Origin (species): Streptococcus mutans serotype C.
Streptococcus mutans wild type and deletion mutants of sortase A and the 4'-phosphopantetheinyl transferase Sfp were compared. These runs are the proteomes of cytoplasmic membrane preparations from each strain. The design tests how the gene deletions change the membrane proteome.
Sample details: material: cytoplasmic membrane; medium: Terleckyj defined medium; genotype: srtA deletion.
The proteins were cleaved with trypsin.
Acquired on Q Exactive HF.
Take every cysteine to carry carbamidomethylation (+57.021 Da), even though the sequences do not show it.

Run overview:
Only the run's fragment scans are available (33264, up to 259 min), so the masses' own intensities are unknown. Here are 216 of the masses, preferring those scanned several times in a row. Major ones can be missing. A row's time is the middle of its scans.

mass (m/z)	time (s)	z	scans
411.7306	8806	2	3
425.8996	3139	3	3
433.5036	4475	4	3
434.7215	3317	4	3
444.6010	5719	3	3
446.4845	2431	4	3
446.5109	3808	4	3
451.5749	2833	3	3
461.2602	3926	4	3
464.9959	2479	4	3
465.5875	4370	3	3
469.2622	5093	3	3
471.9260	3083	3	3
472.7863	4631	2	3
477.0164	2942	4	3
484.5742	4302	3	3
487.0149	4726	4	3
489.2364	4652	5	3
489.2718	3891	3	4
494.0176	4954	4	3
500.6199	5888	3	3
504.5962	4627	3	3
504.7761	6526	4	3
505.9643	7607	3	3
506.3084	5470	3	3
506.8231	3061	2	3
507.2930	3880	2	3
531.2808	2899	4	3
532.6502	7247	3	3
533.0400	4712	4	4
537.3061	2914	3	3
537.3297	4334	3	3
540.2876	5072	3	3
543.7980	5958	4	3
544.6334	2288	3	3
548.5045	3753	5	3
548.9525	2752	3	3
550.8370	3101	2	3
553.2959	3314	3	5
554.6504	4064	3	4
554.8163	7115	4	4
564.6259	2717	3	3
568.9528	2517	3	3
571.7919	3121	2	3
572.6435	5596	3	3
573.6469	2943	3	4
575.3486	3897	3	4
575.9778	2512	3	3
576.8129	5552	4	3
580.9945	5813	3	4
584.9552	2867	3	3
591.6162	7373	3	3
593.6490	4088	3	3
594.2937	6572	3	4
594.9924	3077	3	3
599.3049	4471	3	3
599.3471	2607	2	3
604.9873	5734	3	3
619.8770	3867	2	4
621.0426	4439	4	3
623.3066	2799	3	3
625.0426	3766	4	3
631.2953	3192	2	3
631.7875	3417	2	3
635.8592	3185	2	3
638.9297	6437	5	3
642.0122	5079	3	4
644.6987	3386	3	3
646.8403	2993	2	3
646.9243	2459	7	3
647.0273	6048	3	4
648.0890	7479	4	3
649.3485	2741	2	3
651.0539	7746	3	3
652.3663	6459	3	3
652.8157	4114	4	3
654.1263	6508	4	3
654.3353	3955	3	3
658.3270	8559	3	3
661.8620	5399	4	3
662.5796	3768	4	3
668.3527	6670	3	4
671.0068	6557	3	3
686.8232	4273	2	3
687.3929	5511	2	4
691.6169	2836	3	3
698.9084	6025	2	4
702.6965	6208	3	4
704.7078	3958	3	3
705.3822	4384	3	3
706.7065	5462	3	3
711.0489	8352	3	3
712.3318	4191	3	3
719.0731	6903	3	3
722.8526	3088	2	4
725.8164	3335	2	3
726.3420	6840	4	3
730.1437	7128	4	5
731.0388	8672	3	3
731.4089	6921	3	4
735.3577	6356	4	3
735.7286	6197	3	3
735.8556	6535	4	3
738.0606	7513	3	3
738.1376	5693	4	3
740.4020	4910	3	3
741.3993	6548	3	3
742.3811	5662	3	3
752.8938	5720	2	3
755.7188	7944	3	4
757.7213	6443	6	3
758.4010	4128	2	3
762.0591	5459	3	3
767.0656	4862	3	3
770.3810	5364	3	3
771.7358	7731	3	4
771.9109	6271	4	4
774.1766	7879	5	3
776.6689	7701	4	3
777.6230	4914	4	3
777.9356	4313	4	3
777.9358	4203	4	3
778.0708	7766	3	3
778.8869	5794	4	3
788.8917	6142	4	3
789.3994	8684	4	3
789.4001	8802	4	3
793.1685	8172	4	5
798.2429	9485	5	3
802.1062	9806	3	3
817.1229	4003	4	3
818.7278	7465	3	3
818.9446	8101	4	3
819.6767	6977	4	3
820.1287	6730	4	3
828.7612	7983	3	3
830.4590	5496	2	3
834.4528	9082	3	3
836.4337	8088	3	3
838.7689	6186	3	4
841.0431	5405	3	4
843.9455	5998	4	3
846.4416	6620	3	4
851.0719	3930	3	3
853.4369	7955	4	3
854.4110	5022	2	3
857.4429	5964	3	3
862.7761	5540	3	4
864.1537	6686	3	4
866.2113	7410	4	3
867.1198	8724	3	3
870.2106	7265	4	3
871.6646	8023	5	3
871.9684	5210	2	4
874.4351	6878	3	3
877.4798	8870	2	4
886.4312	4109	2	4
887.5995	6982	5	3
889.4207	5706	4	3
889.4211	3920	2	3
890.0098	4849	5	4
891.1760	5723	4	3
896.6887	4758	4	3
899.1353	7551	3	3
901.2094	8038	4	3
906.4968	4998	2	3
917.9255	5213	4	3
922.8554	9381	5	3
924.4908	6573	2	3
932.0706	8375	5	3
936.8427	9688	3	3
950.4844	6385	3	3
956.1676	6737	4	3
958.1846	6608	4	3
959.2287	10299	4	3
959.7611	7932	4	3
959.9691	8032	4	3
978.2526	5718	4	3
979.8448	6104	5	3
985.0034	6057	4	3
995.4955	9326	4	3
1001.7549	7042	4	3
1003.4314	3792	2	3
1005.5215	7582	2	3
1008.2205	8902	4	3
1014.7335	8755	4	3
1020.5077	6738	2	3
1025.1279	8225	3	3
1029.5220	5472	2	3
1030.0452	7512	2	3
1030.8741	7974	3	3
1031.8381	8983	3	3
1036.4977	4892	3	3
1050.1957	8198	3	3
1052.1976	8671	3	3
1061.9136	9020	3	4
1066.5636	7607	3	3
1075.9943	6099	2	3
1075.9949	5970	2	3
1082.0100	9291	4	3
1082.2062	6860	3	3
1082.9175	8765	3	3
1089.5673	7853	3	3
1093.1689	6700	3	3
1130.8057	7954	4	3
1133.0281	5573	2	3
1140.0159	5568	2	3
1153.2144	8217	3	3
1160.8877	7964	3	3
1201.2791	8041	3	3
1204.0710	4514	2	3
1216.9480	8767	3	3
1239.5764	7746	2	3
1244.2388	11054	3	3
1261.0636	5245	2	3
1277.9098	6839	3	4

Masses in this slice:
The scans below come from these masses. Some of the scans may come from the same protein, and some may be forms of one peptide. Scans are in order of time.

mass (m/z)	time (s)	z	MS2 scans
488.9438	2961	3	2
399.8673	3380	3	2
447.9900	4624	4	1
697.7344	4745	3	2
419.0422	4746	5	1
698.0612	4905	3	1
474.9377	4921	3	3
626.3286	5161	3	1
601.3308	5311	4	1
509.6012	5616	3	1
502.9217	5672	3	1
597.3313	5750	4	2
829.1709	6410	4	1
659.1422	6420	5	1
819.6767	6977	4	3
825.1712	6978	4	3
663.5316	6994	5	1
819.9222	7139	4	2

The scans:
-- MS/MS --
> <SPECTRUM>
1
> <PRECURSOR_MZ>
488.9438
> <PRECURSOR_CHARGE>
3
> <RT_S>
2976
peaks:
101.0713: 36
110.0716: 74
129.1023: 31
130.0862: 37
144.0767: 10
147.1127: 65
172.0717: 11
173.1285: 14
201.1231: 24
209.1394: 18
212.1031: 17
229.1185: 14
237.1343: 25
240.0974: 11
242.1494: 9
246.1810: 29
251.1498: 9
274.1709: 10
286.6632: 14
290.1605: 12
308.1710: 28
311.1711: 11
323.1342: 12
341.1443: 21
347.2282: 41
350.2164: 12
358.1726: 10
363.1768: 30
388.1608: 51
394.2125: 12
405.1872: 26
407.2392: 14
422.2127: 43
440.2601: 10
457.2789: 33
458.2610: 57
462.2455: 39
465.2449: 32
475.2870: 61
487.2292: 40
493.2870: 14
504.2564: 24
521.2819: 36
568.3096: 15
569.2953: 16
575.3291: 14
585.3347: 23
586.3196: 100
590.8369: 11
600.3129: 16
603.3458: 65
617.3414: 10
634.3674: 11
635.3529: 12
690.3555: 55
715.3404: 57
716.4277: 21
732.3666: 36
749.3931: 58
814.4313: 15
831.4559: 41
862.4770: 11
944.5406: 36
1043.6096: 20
Sequence: NGIHVIDLQQTVK
Match probability: 99%
Protein: Small ribosomal subunit protein uS2 (rpsB, Q8DS11)
Peaks accounted for: y5-NH3 at 586.32 | immonium H at 110.07 | y1 at 147.11 | y5 at 603.35 | y4 at 475.29 | b7 at 749.39 | y4-NH3 at 458.26 | b4 at 422.21 | y7 at 831.46 | y3 at 347.23 | y1-NH3 at 130.09 | b5 at 521.28 | b7-NH3 at 732.37 | immonium Q at 101.07 | y8 at 944.54 | y4-H2O at 457.28 | int(HVID) at 465.24 | y1-H2O at 129.10 | y2 at 246.18 | int(GIH) at 308.17 | b4-NH3 at 405.19 | int(HV) at 237.13 | b5-NH3 at 504.26 | int(TV) at 201.12 | y5-H2O at 585.33 | y6 at 716.43 | y9 at 1043.61 | int(HV-CO) at 209.14 | y7-NH3 at 814.43 | int(TV-CO) at 173.13 | int(GIHV) at 407.24 | a5 at 493.29 | int(ID) at 229.12 | int(IHV) at 350.22 | y10++ at 590.84 | b2 at 172.07 | b6 at 634.37 | b8 at 862.48 | a2 at 144.08 | int(QQT) at 358.17 | b6-NH3 at 617.34 | int(IH) at 251.15 | int(LQ) at 242.15

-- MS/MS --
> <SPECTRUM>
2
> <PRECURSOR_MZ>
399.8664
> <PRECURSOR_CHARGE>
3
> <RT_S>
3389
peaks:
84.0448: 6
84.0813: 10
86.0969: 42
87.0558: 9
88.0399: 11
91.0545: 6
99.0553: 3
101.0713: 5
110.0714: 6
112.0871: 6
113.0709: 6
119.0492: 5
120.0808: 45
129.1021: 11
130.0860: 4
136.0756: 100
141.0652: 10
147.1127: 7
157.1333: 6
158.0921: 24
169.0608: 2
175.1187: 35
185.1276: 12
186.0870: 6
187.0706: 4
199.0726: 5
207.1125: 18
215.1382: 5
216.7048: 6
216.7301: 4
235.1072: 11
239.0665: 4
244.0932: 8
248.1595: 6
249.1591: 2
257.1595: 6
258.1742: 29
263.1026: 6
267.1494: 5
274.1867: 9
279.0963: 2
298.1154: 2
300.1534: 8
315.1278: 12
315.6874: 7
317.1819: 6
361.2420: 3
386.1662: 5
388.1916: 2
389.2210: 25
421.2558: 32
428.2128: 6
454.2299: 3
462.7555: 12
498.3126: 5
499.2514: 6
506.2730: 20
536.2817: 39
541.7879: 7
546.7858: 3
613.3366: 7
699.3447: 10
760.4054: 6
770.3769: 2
Sequence: LADQAYDFVR
Match probability: 99%
Protein: Small ribosomal subunit protein uS2 (rpsB, Q8DS11)
Peaks accounted for: immonium Y at 136.08 | immonium F at 120.08 | immonium L/I at 86.10 | y4 at 536.28 | y1 at 175.12 | y3 at 421.26 | y1-NH3 at 158.09 | int(AY-CO) at 207.11 | b2 at 185.13 | int(ADQ) at 315.13 | immonium D at 88.04 | int(AY) at 235.11 | y5 at 699.34 | y2 at 274.19 | int(DQ) at 244.09 | b3 at 300.15 | b4 at 428.21 | immonium R-NH3 at 112.09 | int(DF) at 263.10 | b5 at 499.25 | immonium Q-NH3 at 84.04 | a2 at 157.13 | y2-NH3 at 257.16 | int(ADQA) at 386.17 | immonium Q at 101.07 | int(AD) at 187.07 | y6 at 770.38 | int(YD) at 279.10

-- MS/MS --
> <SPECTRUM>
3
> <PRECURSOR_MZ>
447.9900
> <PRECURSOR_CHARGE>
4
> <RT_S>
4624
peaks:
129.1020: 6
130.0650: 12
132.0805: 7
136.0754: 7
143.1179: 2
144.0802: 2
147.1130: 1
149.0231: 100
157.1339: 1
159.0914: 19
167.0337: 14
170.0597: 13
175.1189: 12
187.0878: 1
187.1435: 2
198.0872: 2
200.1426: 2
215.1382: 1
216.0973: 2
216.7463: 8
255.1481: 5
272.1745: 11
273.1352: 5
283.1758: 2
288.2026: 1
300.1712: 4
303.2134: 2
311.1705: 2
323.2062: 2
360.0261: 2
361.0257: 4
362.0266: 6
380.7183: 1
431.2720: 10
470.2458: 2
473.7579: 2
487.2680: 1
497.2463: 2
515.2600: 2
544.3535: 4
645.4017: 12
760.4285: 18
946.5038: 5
Sequence: WLGGTLTNWDTIQKR
Match probability: 99%
Protein: Small ribosomal subunit protein uS2 (rpsB, Q8DS11)
Peaks accounted for: immonium W at 159.09 | y6 at 760.43 | y5 at 645.40 | y1 at 175.12 | a2 at 272.17 | y3 at 431.27 | y7 at 946.50 | y4 at 544.35 | b2 at 300.17 | int(GGT) at 216.10 | b5-H2O at 497.25 | y7++ at 473.76 | int(GGT-H2O) at 198.09 | y2 at 303.21 | b5 at 515.26 | y5++ at 323.21 | y6++ at 380.72 | a5 at 487.27

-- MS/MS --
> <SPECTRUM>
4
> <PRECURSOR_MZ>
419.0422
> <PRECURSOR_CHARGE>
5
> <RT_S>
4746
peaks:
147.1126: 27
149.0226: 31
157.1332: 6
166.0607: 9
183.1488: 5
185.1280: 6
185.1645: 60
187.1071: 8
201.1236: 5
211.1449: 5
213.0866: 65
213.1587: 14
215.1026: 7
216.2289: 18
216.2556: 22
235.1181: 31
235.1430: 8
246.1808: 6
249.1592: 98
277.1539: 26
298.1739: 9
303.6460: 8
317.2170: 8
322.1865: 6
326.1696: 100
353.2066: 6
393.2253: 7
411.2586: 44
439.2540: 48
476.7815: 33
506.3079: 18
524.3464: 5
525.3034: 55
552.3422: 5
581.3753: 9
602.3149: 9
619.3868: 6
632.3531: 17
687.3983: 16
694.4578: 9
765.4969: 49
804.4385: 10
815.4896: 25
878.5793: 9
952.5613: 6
Sequence: IPDIIYIVDPHKEQIAVK
Match probability: 99%
Protein: Small ribosomal subunit protein uS2 (rpsB, Q8DS11)
Peaks accounted for: b3 at 326.17 | y9++ at 525.30 | b4 at 439.25 | a4 at 411.26 | y8++ at 476.78 | y1 at 147.11 | y7 at 815.49 | y11++ at 632.35 | y6 at 687.40 | a3 at 298.17 | int(PDIIY) at 602.31 | y3 at 317.22 | y2 at 246.18 | y8 at 952.56 | b5 at 552.34 | a5 at 524.35 | b2 at 211.14 | a2 at 183.15
Likely interfering peptide: LVYLALAHIIK (3+), giving b2 at 213.16 | y5 at 581.38 | y6 at 694.46 | y7 at 765.50 | y8 at 878.58

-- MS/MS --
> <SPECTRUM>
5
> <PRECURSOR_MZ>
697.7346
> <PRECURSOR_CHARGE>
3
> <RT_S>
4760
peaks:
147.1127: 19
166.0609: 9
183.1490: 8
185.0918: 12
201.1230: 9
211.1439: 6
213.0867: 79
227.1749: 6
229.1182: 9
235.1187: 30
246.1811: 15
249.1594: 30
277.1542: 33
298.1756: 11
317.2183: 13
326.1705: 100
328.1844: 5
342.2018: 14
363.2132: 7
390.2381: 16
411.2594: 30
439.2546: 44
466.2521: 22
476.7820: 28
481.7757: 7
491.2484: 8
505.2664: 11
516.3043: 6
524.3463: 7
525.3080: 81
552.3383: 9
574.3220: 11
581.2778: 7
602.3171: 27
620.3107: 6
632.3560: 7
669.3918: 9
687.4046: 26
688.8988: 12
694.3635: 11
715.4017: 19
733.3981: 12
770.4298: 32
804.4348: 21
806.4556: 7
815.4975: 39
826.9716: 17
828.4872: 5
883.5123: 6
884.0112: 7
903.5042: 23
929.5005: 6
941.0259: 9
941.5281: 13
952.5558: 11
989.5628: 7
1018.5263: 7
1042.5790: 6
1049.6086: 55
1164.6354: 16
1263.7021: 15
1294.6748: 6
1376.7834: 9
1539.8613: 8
Same neutral mass as scan 4, at another charge and at about the same time. Recurring here: scan 4's y2, y3, y6, y7, y8, y8++, y9++ and y11++.
Sequence: IPDIIYIVDPHKEQIAVK
Match probability: 99%
Protein: Small ribosomal subunit protein uS2 (rpsB, Q8DS11)
Peaks accounted for: b3 at 326.17 | y9++ at 525.31 | int(PD) at 213.09 | y9 at 1049.61 | b4 at 439.25 | y7 at 815.50 | int(IY) at 277.15 | y13++ at 770.43 | int(PH) at 235.12 | int(IY-CO) at 249.16 | a4 at 411.26 | y8++ at 476.78 | int(PDIIY) at 602.32 | y6 at 687.40 | b6 at 715.40 | y1 at 147.11 | y14++ at 826.97 | y10 at 1164.64 | int(IIY) at 390.24 | y2 at 246.18 | y11 at 1263.70 | int(DII) at 342.20 | y3 at 317.22 | y16++ isotope at 941.53 | y12++ at 688.90 | int(PHKEQI) at 733.40 | int(PD-CO) at 185.09 | a3 at 298.18 | y8 at 952.56 | int(DIIY) at 505.27 | y6-H2O at 669.39 | int(DI) at 229.12 | b5 at 552.34 | y12 at 1376.78 | int(DI-CO) at 201.12 | y16++ at 941.03 | a2 at 183.15 | int(YIVD) at 491.25 | y13 at 1539.86 | y15++ isotope at 884.01 | y11++ at 632.36 | a5 at 524.35 | int(PHK) at 363.21 | b2 at 211.14 | int(PHKEQ) at 620.31 | int(II) at 227.17 | y15++ at 883.51 | b9 at 1042.58 | y9-H2O++ at 516.30 | int(IVD) at 328.18 | b7 at 828.49

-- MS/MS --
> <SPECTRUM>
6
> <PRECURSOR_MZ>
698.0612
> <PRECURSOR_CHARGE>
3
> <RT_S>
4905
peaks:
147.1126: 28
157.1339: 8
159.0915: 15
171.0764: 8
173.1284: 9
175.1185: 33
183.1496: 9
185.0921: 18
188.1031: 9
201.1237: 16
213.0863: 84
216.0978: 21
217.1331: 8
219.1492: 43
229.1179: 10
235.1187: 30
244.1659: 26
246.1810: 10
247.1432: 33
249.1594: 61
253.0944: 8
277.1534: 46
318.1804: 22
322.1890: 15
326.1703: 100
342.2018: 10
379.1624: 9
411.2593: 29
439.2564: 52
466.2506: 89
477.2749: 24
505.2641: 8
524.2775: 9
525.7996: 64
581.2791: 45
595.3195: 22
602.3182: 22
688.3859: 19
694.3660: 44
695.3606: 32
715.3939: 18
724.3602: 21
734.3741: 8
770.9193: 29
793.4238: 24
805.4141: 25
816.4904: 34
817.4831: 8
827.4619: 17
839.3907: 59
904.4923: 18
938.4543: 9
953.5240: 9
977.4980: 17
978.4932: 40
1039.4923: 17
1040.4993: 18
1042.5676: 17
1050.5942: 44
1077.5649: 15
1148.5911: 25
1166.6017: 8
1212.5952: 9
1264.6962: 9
Against scan 5, the neutral mass is about 0.98 Da heavier. Shared peaks include scan 5's b3, b4, b6, b9, y1 and y2. Shifted by that mass, divided by the ion's charge: scan 5's y6 to 688.39, y7 to 816.49, y8++ to 477.27, y9 to 1050.59, y9++ to 525.80.
Sequence: IPDIIYIVDPHKEQ(+0.98)IAVK
Match probability: 95%
Protein: Small ribosomal subunit protein uS2 (rpsB, Q8DS11)
Peaks accounted for: b3 at 326.17 | y9++ at 525.80 | b4 at 439.26 | y9 at 1050.59 | y7 at 816.49 | y13++ at 770.92 | a4 at 411.26 | y1 at 147.11 | y10-NH3 at 1148.59 | y8++ at 477.27 | int(PDIIY) at 602.32 | y6 at 688.39 | b6 at 715.39 | y14++ at 827.46 | b9 at 1042.57 | y2 at 246.18 | int(DII) at 342.20 | y11 at 1264.70 | a2 at 183.15 | int(DIIY) at 505.26

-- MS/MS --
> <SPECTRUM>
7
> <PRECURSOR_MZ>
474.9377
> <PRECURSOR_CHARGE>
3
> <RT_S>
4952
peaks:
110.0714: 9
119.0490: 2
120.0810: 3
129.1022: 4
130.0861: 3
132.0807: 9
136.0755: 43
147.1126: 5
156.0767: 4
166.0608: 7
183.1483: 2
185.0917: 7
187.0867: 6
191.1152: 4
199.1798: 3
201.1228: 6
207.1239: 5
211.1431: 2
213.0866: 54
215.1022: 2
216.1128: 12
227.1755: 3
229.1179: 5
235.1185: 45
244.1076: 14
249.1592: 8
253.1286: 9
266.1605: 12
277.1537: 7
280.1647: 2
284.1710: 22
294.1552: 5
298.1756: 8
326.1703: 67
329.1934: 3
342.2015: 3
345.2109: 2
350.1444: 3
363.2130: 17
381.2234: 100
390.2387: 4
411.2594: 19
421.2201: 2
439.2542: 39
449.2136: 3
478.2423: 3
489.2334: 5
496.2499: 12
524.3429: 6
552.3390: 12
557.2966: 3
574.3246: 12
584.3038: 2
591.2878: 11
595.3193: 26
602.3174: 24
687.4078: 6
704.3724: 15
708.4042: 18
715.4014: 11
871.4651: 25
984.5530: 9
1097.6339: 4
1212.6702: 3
Against scan 4, this peptide measures about 668.38 Da lighter. The peaks in common include scan 4's b2, b3, b4, b5 and y1. Moved by the same mass, divided by the ion's charge: that scan's y8 to 284.17 (y2 here), y9++ to 191.12 (y3++ here).
Sequence: IPDIIYIVDPHK
Match probability: 99%
Protein: Small ribosomal subunit protein uS2 (rpsB, Q8DS11)
Peaks accounted for: y3 at 381.22 | b3 at 326.17 | int(PD) at 213.09 | int(PH) at 235.12 | immonium Y at 136.08 | b4 at 439.25 | y5 at 595.32 | y7 at 871.47 | int(PDIIY) at 602.32 | y2 at 284.17 | a4 at 411.26 | y6 at 708.40 | y3-H2O at 363.21 | y4 at 496.25 | b5 at 552.34 | y2-H2O at 266.16 | b6 at 715.40 | immonium H at 110.07 | y8 at 984.55 | a3 at 298.18 | int(IY-CO) at 249.16 | int(IY) at 277.15 | int(PD-CO) at 185.09 | int(DI-CO) at 201.12 | a5 at 524.34 | a6 at 687.41 | int(DI) at 229.12 | int(PH-CO) at 207.12 | y1 at 147.11 | y1-H2O at 129.10 | int(IIY) at 390.24 | y3++ at 191.12 | y9 at 1097.63 | int(DII) at 342.20 | int(II-CO) at 199.18 | y4-H2O at 478.24 | y1-NH3 at 130.09 | int(II) at 227.18 | int(DPH) at 350.14 | int(VDPH) at 449.21 | y10 at 1212.67 | int(VD) at 215.10 | a2 at 183.15 | b2 at 211.14

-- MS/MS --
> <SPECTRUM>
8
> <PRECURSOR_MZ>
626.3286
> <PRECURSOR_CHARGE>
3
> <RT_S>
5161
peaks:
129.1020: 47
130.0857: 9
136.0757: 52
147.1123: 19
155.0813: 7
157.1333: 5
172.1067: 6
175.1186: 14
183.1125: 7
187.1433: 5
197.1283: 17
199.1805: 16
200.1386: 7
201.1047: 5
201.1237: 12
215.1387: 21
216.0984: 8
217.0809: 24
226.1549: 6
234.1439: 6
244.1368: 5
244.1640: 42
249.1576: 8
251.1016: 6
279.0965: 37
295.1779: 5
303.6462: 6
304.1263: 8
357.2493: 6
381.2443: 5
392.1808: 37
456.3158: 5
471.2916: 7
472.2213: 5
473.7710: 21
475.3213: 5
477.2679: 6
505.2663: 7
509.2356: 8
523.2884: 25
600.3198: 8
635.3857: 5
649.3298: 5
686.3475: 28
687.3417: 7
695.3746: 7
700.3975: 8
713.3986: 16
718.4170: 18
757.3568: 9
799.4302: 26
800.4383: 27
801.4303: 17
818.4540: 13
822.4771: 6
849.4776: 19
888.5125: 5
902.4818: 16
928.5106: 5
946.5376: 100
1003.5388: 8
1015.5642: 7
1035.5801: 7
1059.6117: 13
Sequence: EIKQM(+15.99)EVDGIFDVLPK
Match probability: 90%
Protein: Small ribosomal subunit protein uS2 (rpsB, Q8DS11)
Peaks accounted for: y1-H2O at 129.10 | y2 at 244.16 | a2 at 215.14 | y1 at 147.11 | y6 at 718.42 | b6-H2O at 757.36 | y1-NH3 at 130.09 | y9 at 1003.54 | y6-H2O at 700.40 | y3 at 357.25 | y2-H2O at 226.15 | y4 at 456.32 | y8 at 888.51
Likely interfering peptide: QALIDYLIPMKDKLSK (3+), giving y2 at 234.14 | y4 at 475.32 | y7 at 849.48 | y8 at 946.54 | y9 at 1059.61

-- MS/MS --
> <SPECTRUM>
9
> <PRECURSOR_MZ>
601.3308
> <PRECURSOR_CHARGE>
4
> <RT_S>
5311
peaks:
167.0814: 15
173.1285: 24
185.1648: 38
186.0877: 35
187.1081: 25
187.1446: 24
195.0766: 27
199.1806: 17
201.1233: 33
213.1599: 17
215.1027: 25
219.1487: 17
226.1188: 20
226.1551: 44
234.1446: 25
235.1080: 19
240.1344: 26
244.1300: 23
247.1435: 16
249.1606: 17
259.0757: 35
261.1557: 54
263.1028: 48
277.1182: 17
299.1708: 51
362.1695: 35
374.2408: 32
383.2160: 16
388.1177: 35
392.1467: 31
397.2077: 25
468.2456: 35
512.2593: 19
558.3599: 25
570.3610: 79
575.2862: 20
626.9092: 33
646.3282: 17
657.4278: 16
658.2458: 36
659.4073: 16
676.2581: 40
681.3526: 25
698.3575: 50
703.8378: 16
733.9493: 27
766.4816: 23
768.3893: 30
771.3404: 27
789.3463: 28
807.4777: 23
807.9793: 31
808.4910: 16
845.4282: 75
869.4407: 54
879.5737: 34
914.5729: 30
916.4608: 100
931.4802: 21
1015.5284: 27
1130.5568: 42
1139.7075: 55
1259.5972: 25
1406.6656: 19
Sequence: QM(+15.99)EVDGIFDVLPKKEVALLNK
Match probability: 99%
Protein: Small ribosomal subunit protein uS2 (rpsB, Q8DS11)
Peaks accounted for: y10++ at 570.36 | y10 at 1139.71 | y2 at 261.16 | b6 at 676.26 | b6-H2O at 658.25 | b3-NH3 at 388.12 | b2-NH3 at 259.08 | int(FDV) at 362.17 | y11++ at 626.91 | y3 at 374.24 | y14++ isotope at 807.98 | y8 at 914.57 | b7 at 789.35 | y13++ at 733.95 | b7-H2O at 771.34 | y5 at 558.36 | y14++ at 807.48 | y2-NH3 at 244.13 | y6 at 657.43
Likely interfering peptide: NALVFEDVAFSVEHAR (3+), giving b2 at 186.09 | b3 at 299.17 | y3 at 383.22 | y4 at 512.26 | y6 at 698.36 | y7 at 845.43 | y8 at 916.46 | y9 at 1015.53 | y10 at 1130.56 | y11 at 1259.60 | y12 at 1406.67

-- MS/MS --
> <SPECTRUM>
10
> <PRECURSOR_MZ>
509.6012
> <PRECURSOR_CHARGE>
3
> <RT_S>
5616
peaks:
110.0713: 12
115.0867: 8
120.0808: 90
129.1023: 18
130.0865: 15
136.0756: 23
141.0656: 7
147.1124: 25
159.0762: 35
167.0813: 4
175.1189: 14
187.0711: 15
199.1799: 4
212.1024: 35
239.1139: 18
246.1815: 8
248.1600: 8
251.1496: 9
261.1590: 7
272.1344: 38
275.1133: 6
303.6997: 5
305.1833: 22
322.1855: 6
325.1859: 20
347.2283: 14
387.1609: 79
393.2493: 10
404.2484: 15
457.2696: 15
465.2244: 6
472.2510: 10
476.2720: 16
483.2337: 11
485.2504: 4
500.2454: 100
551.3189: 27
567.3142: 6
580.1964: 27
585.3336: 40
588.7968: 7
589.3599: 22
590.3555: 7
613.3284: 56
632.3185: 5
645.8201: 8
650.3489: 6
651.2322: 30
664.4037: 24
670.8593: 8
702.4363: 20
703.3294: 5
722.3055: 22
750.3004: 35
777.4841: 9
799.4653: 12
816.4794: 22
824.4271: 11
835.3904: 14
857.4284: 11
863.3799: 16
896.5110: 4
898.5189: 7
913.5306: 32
Sequence: DAAANDAVILFVGTK plus a sodium ion in place of a proton (+21.982 Da), site not determined
Match probability: 90%
Protein: Small ribosomal subunit protein uS2 (rpsB, Q8DS11)
Peaks accounted for: immonium F at 120.08 | a2 at 159.08 | b8 at 750.30 | b7 at 651.23 | y5 at 551.32 | b6 at 580.20 | y1 at 147.11 | y6 at 664.40 | y3 at 305.18 | a8 at 722.31 | y1-H2O at 129.10 | b9 at 863.38 | b2 at 187.07 | y1-NH3 at 130.09 | y4 at 404.25 | a9 at 835.39 | y7 at 777.48 | y13++ at 670.86 | y2 at 248.16

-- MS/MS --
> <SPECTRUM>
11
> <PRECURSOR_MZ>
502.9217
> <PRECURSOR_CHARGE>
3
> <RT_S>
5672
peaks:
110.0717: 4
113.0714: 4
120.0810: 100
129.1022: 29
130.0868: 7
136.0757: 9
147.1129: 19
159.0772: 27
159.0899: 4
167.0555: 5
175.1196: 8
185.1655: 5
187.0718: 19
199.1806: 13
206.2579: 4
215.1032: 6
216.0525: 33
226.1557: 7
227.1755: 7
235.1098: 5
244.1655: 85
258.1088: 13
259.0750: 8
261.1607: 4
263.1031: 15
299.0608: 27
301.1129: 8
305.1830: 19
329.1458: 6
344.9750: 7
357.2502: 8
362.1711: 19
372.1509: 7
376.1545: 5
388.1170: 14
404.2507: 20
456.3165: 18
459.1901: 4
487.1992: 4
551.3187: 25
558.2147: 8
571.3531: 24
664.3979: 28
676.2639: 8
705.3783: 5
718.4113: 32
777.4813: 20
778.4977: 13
Against scan 8, the neutral mass is about 370.22 Da lighter. Recurring here: scan 8's y1, y2, y3, y4 and y6.
Sequence: QM(+15.99)EVDGIFDVLPK
Match probability: 99%
Protein: Small ribosomal subunit protein uS2 (rpsB, Q8DS11)
Peaks accounted for: immonium F at 120.08 | y2 at 244.17 | y6 at 718.41 | y1-H2O at 129.10 | y5 at 571.35 | y1 at 147.11 | int(FDV) at 362.17 | y4 at 456.32 | int(FD) at 263.10 | b3-NH3 at 388.12 | y3 at 357.25 | b6 at 676.26 | b2-NH3 at 259.08 | y1-NH3 at 130.09 | y2-H2O at 226.16 | int(VD) at 215.10 | int(FD-CO) at 235.11 | int(M(+15.99)EV) at 376.15 | int(IF) at 261.16
Likely interfering peptide: DAAANDAVILFVGTK (3+), giving b2 at 187.07 | b3 at 258.11 | y3 at 305.18 | b4 at 329.15 | y4 at 404.25 | y5 at 551.32 | b6 at 558.21

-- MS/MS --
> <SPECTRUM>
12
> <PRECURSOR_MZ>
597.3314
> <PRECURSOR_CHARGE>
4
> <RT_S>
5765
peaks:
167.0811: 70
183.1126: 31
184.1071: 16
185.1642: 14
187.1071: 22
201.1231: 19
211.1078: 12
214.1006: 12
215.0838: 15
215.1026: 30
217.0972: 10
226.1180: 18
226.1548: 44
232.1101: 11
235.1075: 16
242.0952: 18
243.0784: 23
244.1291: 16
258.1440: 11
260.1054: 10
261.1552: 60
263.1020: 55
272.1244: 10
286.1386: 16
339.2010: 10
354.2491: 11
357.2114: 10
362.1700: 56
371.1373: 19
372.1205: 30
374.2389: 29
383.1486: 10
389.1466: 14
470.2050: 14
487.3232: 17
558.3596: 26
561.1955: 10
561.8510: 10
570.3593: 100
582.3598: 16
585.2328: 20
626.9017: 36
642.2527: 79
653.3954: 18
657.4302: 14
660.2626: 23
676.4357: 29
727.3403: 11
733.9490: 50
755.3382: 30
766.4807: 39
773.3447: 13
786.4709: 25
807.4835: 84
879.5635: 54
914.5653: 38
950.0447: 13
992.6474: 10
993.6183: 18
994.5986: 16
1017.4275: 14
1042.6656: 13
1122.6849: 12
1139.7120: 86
Relative to scan 9, this peptide measures about 16.00 Da lighter. The peaks in common include that scan's y5, y6, y8, y10, y10++, y11++, y13++ and y14++. Shifted by that mass: that scan's b6 to 660.26, b7 to 773.34.
Sequence: QMEVDGIFDVLPKKEVALLNK
Match probability: 99%
Protein: Small ribosomal subunit protein uS2 (rpsB, Q8DS11)
Peaks accounted for: y10++ at 570.36 | y10 at 1139.71 | y14++ at 807.48 | b6-H2O at 642.25 | y2 at 261.16 | int(FDV) at 362.17 | int(FD) at 263.10 | y13++ at 733.95 | int(PK) at 226.15 | y8 at 914.57 | y11++ at 626.90 | b7-H2O at 755.34 | b3-NH3 at 372.12 | int(VD) at 215.10 | y3 at 374.24 | y12++ at 676.44 | y5 at 558.36 | y7 at 786.47 | b6 at 660.26 | b2-NH3 at 243.08 | int(VD-CO) at 187.11 | b5-H2O at 585.23 | b3-H2O at 371.14 | int(PKKEVA) at 653.40 | b2-H2O at 242.10 | y4 at 487.32 | int(FD-CO) at 235.11 | int(PKKEV) at 582.36 | int(DGI) at 286.14 | y2-NH3 at 244.13 | b9-H2O at 1017.43 | b4-H2O at 470.21 | b3 at 389.15 | y6 at 657.43 | y17++ at 950.04 | y9 at 1042.67 | b7 at 773.34 | y10-NH3 at 1122.68 | a2 at 232.11 | int(PKK) at 354.25 | int(KE) at 258.14 | y3-NH3 at 357.21 | b2 at 260.11 | int(VDG) at 272.12 | y10-NH3++ at 561.85

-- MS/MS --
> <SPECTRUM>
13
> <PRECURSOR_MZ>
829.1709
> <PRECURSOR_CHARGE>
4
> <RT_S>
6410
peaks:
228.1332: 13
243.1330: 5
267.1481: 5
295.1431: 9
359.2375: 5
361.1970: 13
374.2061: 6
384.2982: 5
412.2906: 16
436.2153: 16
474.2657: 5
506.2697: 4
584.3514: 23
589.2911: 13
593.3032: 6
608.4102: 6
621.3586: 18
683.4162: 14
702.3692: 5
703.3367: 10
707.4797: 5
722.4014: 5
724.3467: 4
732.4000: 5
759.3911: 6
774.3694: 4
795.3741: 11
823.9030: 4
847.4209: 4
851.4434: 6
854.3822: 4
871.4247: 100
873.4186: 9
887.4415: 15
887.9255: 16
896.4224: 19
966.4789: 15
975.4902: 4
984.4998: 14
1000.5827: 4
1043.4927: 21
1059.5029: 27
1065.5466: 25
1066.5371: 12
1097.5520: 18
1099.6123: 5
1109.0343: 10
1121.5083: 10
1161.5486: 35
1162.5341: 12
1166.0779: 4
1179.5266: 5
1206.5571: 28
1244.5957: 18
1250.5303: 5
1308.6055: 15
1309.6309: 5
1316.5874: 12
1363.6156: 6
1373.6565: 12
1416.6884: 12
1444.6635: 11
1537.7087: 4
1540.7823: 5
Sequence: KLGIPVVAM(+15.99)VDTNADPDDIDVIIPANDDAIR with a sodium ion in place of a proton (+21.982 Da); the site is not settled
Match probability: 40%
Protein: Small ribosomal subunit protein uS2 (rpsB, Q8DS11), if the peptide is right
Peaks accounted for: y8 at 871.42 | b20++ at 1059.50 | b4 at 412.29 | b17++ at 887.93 | y8++ at 436.22 | y16++ at 887.44 | y9 at 984.50 | y5 at 589.29 | y6 at 703.34 | b21++ at 1109.03 | b6 at 608.41 | y3 at 359.24 | a4 at 384.30 | y4 at 474.27 | b7 at 707.48 | b15 at 1540.78 | y7 at 774.37

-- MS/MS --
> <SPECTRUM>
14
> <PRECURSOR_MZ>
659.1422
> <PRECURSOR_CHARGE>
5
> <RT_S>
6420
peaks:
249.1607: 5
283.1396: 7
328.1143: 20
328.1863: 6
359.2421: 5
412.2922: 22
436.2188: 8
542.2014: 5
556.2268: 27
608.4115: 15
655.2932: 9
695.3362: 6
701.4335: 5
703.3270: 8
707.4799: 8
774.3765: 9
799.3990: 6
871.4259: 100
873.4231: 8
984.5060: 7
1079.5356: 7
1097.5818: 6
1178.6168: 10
Sequence: KLGIPVVAM(+15.99)VDTNADPDDIDVIIPANDDAIR
Match probability: 90%
Protein: Small ribosomal subunit protein uS2 (rpsB, Q8DS11)
Peaks accounted for: y8 at 871.43 | int(PDDID) at 556.23 | b4 at 412.29 | int(DPD) at 328.11 | b6 at 608.41 | int(PDDIDV) at 655.29 | y7 at 774.38 | y6 at 703.33 | b7 at 707.48 | y8++ at 436.22 | y9 at 984.51 | int(PAN) at 283.14 | int(IDV) at 328.19 | y10 at 1097.58 | y3 at 359.24

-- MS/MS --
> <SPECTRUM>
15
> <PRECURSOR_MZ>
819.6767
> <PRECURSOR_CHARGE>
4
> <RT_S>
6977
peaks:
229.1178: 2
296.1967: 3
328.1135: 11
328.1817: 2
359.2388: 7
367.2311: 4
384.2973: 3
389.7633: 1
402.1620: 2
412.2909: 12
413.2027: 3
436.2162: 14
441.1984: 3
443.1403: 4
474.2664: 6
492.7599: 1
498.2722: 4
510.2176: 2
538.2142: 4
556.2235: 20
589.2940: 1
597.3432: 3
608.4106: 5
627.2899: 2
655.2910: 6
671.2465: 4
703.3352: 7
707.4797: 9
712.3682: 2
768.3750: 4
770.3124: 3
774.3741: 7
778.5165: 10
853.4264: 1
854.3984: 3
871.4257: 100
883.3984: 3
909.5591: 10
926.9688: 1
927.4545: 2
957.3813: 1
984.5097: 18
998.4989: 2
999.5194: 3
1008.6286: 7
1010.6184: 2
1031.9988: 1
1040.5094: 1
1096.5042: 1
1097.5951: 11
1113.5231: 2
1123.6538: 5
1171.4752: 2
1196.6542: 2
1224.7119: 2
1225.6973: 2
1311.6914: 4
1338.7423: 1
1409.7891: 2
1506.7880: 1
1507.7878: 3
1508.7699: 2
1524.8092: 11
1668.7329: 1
Against scan 14, the neutral mass is about 16.00 Da lighter. Recurring here: scan 14's b7, y3, y6, y7, y8, y8++, y9 and y10.
Sequence: KLGIPVVAMVDTNADPDDIDVIIPANDDAIR
Match probability: 99%
Protein: Small ribosomal subunit protein uS2 (rpsB, Q8DS11)
Peaks accounted for: y8 at 871.43 | int(PDDID) at 556.22 | y9 at 984.51 | y8++ at 436.22 | b4 at 412.29 | int(DPD) at 328.11 | b15 at 1524.81 | y10 at 1097.60 | b9 at 909.56 | b8 at 778.52 | b7 at 707.48 | y7 at 774.37 | b10 at 1008.63 | y3 at 359.24 | y6 at 703.34 | y4 at 474.27 | int(PDDIDV) at 655.29 | b11 at 1123.65 | b6 at 608.41 | int(DPDD) at 443.14 | int(PVVAM) at 498.27 | y12 at 1311.69 | int(GIPV) at 367.23 | int(PVVAMV) at 597.34 | y8-NH3 at 854.40 | b6-NH3++ at 296.20 | b15-NH3 at 1507.79 | int(PDDI) at 441.20 | a4 at 384.30 | b14 at 1409.79 | y11 at 1196.65 | int(DTNA) at 402.16 | int(DI) at 229.12 | y9++ at 492.76 | b20-NH3++ at 1032.00 | y5 at 589.29 | b15-H2O at 1506.79 | b8++ at 389.76 | b13 at 1338.74 | b20++ at 1040.51

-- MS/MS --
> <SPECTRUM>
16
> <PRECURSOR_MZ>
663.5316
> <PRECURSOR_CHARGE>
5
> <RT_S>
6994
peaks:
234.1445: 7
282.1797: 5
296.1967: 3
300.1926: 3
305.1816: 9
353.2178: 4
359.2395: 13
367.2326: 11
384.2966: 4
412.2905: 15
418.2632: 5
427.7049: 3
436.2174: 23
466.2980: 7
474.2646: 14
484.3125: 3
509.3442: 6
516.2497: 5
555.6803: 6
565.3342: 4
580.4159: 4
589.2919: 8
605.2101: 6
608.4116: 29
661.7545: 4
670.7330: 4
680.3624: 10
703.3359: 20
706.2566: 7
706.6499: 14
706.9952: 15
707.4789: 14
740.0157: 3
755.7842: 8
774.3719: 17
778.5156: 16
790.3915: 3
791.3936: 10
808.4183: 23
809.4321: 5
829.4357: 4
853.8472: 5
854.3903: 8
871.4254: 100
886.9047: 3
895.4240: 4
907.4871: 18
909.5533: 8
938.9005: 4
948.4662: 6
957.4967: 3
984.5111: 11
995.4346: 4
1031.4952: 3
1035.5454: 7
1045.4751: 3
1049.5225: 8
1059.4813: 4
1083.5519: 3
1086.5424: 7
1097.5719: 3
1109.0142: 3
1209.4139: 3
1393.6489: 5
Against scan 15, the neutral mass is about 37.94 Da heavier. Shared peaks include scan 15's y3, y4, y5, y6, y7, y8, y8++ and y9. Moved by the same mass, divided by the ion's charge: scan 15's b20++ to 1059.48.
Sequence: KLGIPVVAMVDTNADPDDIDVIIPANDDAIR plus a calcium ion in place of two protons (+37.947 Da), site not determined
Match probability: 90%
Protein: Small ribosomal subunit protein uS2 (rpsB, Q8DS11)
Peaks accounted for: y8 at 871.43 | b6 at 608.41 | y8++ at 436.22 | y6 at 703.34 | y7 at 774.37 | b8 at 778.52 | b4 at 412.29 | b7 at 707.48 | y4 at 474.26 | y3 at 359.24 | y9 at 984.51 | int(GIPV) at 367.23 | y5 at 589.29 | y8-NH3 at 854.39 | b9 at 909.55 | b5 at 509.34 | b3-NH3 at 282.18 | y16++ at 895.42 | b20++ at 1059.48 | a4 at 384.30 | a6 at 580.42 | b21++ at 1109.01 | y8-NH3++ at 427.70 | y16-NH3++ at 886.90 | y19++ at 1045.48 | b6-NH3++ at 296.20

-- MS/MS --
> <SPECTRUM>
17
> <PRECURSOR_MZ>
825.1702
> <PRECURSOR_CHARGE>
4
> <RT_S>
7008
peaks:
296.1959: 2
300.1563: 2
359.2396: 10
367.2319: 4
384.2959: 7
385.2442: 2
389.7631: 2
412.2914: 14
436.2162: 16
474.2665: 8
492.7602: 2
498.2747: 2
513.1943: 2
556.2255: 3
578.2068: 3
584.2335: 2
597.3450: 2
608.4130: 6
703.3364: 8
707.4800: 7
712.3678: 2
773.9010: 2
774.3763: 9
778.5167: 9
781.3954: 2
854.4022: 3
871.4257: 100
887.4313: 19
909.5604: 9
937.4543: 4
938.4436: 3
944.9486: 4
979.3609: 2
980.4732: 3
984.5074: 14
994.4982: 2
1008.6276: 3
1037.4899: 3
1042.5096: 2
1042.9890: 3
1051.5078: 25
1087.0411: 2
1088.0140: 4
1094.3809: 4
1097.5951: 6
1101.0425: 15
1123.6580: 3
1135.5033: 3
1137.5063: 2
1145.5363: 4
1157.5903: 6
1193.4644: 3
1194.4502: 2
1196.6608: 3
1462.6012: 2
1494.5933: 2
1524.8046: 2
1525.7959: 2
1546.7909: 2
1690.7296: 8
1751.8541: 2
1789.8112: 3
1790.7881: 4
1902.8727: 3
Relative to scan 15, this peptide measures about 21.97 Da heavier. Recurring here: that scan's y6, y7, y8, y8++, y9, y9++, y10 and y11. Moved by the same mass, divided by the ion's charge: that scan's b20++ to 1051.51.
Sequence: KLGIPVVAMVDTNADPDDIDVIIPANDDAIR, carrying a sodium ion in place of a proton (+21.982 Da) at an undetermined site
Match probability: 90%
Protein: Small ribosomal subunit protein uS2 (rpsB, Q8DS11)
Peaks accounted for: y8 at 871.43 | b20++ at 1051.51 | y16++ at 887.43 | y8++ at 436.22 | b21++ at 1101.04 | b4 at 412.29 | y9 at 984.51 | y3 at 359.24 | b8 at 778.52 | y7 at 774.38 | b9 at 909.56 | y4 at 474.27 | y6 at 703.34 | b7 at 707.48 | a4 at 384.30 | y10 at 1097.60 | b22++ at 1157.59 | b6 at 608.41 | y17++ at 944.95 | int(GIPV) at 367.23 | b18++ at 937.45 | y21++ at 1145.54 | y20++ at 1088.01 | y18++ at 980.47 | y11 at 1196.66 | y19++ at 1037.49 | int(PDD(+21.98)ID) at 578.21 | b11 at 1123.66 | y8-NH3 at 854.40 | b10 at 1008.63 | b20-NH3++ at 1042.99 | b6-NH3++ at 296.20 | int(DAI) at 300.16 | int(PVVAM) at 498.27 | int(PVVAMV) at 597.35 | b15 isotope at 1525.80 | y14++ at 781.40 | y9++ at 492.76 | b15 at 1524.80 | b20-H2O++ at 1042.51 | b8++ at 389.76 | int(PANDD) at 513.19 | int(PANDDA) at 584.23

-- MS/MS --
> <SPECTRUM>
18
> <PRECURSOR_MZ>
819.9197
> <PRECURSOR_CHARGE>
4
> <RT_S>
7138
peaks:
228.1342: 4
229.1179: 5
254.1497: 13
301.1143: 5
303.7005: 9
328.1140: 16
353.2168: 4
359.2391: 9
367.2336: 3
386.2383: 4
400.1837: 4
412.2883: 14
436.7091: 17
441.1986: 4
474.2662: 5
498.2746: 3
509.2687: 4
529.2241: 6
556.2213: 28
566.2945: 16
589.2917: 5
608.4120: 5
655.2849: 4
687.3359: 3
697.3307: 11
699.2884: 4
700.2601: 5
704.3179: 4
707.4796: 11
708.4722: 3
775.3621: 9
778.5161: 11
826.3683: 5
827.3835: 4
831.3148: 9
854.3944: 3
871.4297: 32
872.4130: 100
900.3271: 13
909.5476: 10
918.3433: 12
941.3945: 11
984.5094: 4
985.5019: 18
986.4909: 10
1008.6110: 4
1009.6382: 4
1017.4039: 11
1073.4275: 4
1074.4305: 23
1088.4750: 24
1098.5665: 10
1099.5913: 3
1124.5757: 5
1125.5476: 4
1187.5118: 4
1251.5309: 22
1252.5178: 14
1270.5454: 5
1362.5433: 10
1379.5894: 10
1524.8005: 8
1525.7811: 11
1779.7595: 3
Relative to scan 15, this peptide measures about 0.97 Da heavier. The peaks in common include scan 15's b7, b8, b9, b10, b15, y3, y4 and y5. Moved by the same mass, divided by the ion's charge: that scan's y6 to 704.32, y7 to 775.36, y8 to 872.41, y8++ to 436.71, y9 to 985.50.
Sequence: KLGIPVVAMVDTNADPDDIDVIIPAN(+0.98)DDAIR
Match probability: 99%
Protein: Small ribosomal subunit protein uS2 (rpsB, Q8DS11)
Peaks accounted for: y8 at 872.41 | int(PDDID) at 556.22 | y9 at 985.50 | y8++ at 436.71 | int(DPD) at 328.11 | b4 at 412.29 | b8 at 778.52 | b7 at 707.48 | y10 at 1098.57 | b9 at 909.55 | y3 at 359.24 | y7 at 775.36 | b15 at 1524.80 | b6 at 608.41 | y5 at 589.29 | int(NAD) at 301.11 | y4 at 474.27 | y6 at 704.32 | int(PDDI) at 441.20 | b10 at 1008.61 | int(GIPV) at 367.23 | y8-H2O at 854.39 | int(PVVAM) at 498.27

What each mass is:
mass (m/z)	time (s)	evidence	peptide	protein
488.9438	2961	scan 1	NGIHVIDLQQTVK	rpsB
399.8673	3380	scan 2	LADQAYDFVR	rpsB
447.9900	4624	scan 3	WLGGTLTNWDTIQKR	rpsB
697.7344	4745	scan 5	IPDIIYIVDPHKEQIAVK	rpsB
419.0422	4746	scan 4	IPDIIYIVDPHKEQIAVK	rpsB
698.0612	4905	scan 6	IPDIIYIVDPHKEQ(+0.98)IAVK	rpsB
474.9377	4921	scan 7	IPDIIYIVDPHK	rpsB
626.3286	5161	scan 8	EIKQM(+15.99)EVDGIFDVLPK	rpsB
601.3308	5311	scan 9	QM(+15.99)EVDGIFDVLPKKEVALLNK	rpsB
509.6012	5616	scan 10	DAAANDAVILFVGTK, carrying a sodium ion in place of a proton (+21.982 Da) at an undetermined site	rpsB
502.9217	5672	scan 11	QM(+15.99)EVDGIFDVLPK	rpsB
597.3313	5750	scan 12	QMEVDGIFDVLPKKEVALLNK	rpsB
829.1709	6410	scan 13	KLGIPVVAM(+15.99)VDTNADPDDIDVIIPANDDAIR with a sodium ion in place of a proton (+21.982 Da); the site is not settled (only a guess)	rpsB, if the peptide is right
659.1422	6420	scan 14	KLGIPVVAM(+15.99)VDTNADPDDIDVIIPANDDAIR	rpsB
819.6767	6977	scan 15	KLGIPVVAMVDTNADPDDIDVIIPANDDAIR	rpsB
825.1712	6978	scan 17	KLGIPVVAMVDTNADPDDIDVIIPANDDAIR with a sodium ion in place of a proton (+21.982 Da); the site is not settled	rpsB
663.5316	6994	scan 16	KLGIPVVAMVDTNADPDDIDVIIPANDDAIR with a calcium ion in place of two protons (+37.947 Da); the site is not settled	rpsB
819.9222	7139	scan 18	KLGIPVVAMVDTNADPDDIDVIIPAN(+0.98)DDAIR	rpsB

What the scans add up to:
- Scans 1, 2, 3, 4, 5, 6, 7, 8, 9, 10, 11, 12, 14, 15, 16, 17 and 18: 10 peptides of Small ribosomal subunit protein uS2 (rpsB, Q8DS11). These scans cover residues 36-73, 96-110, 116-139, 157-174 and 178-208 of its 261 residues. Scan 13 may belong here too.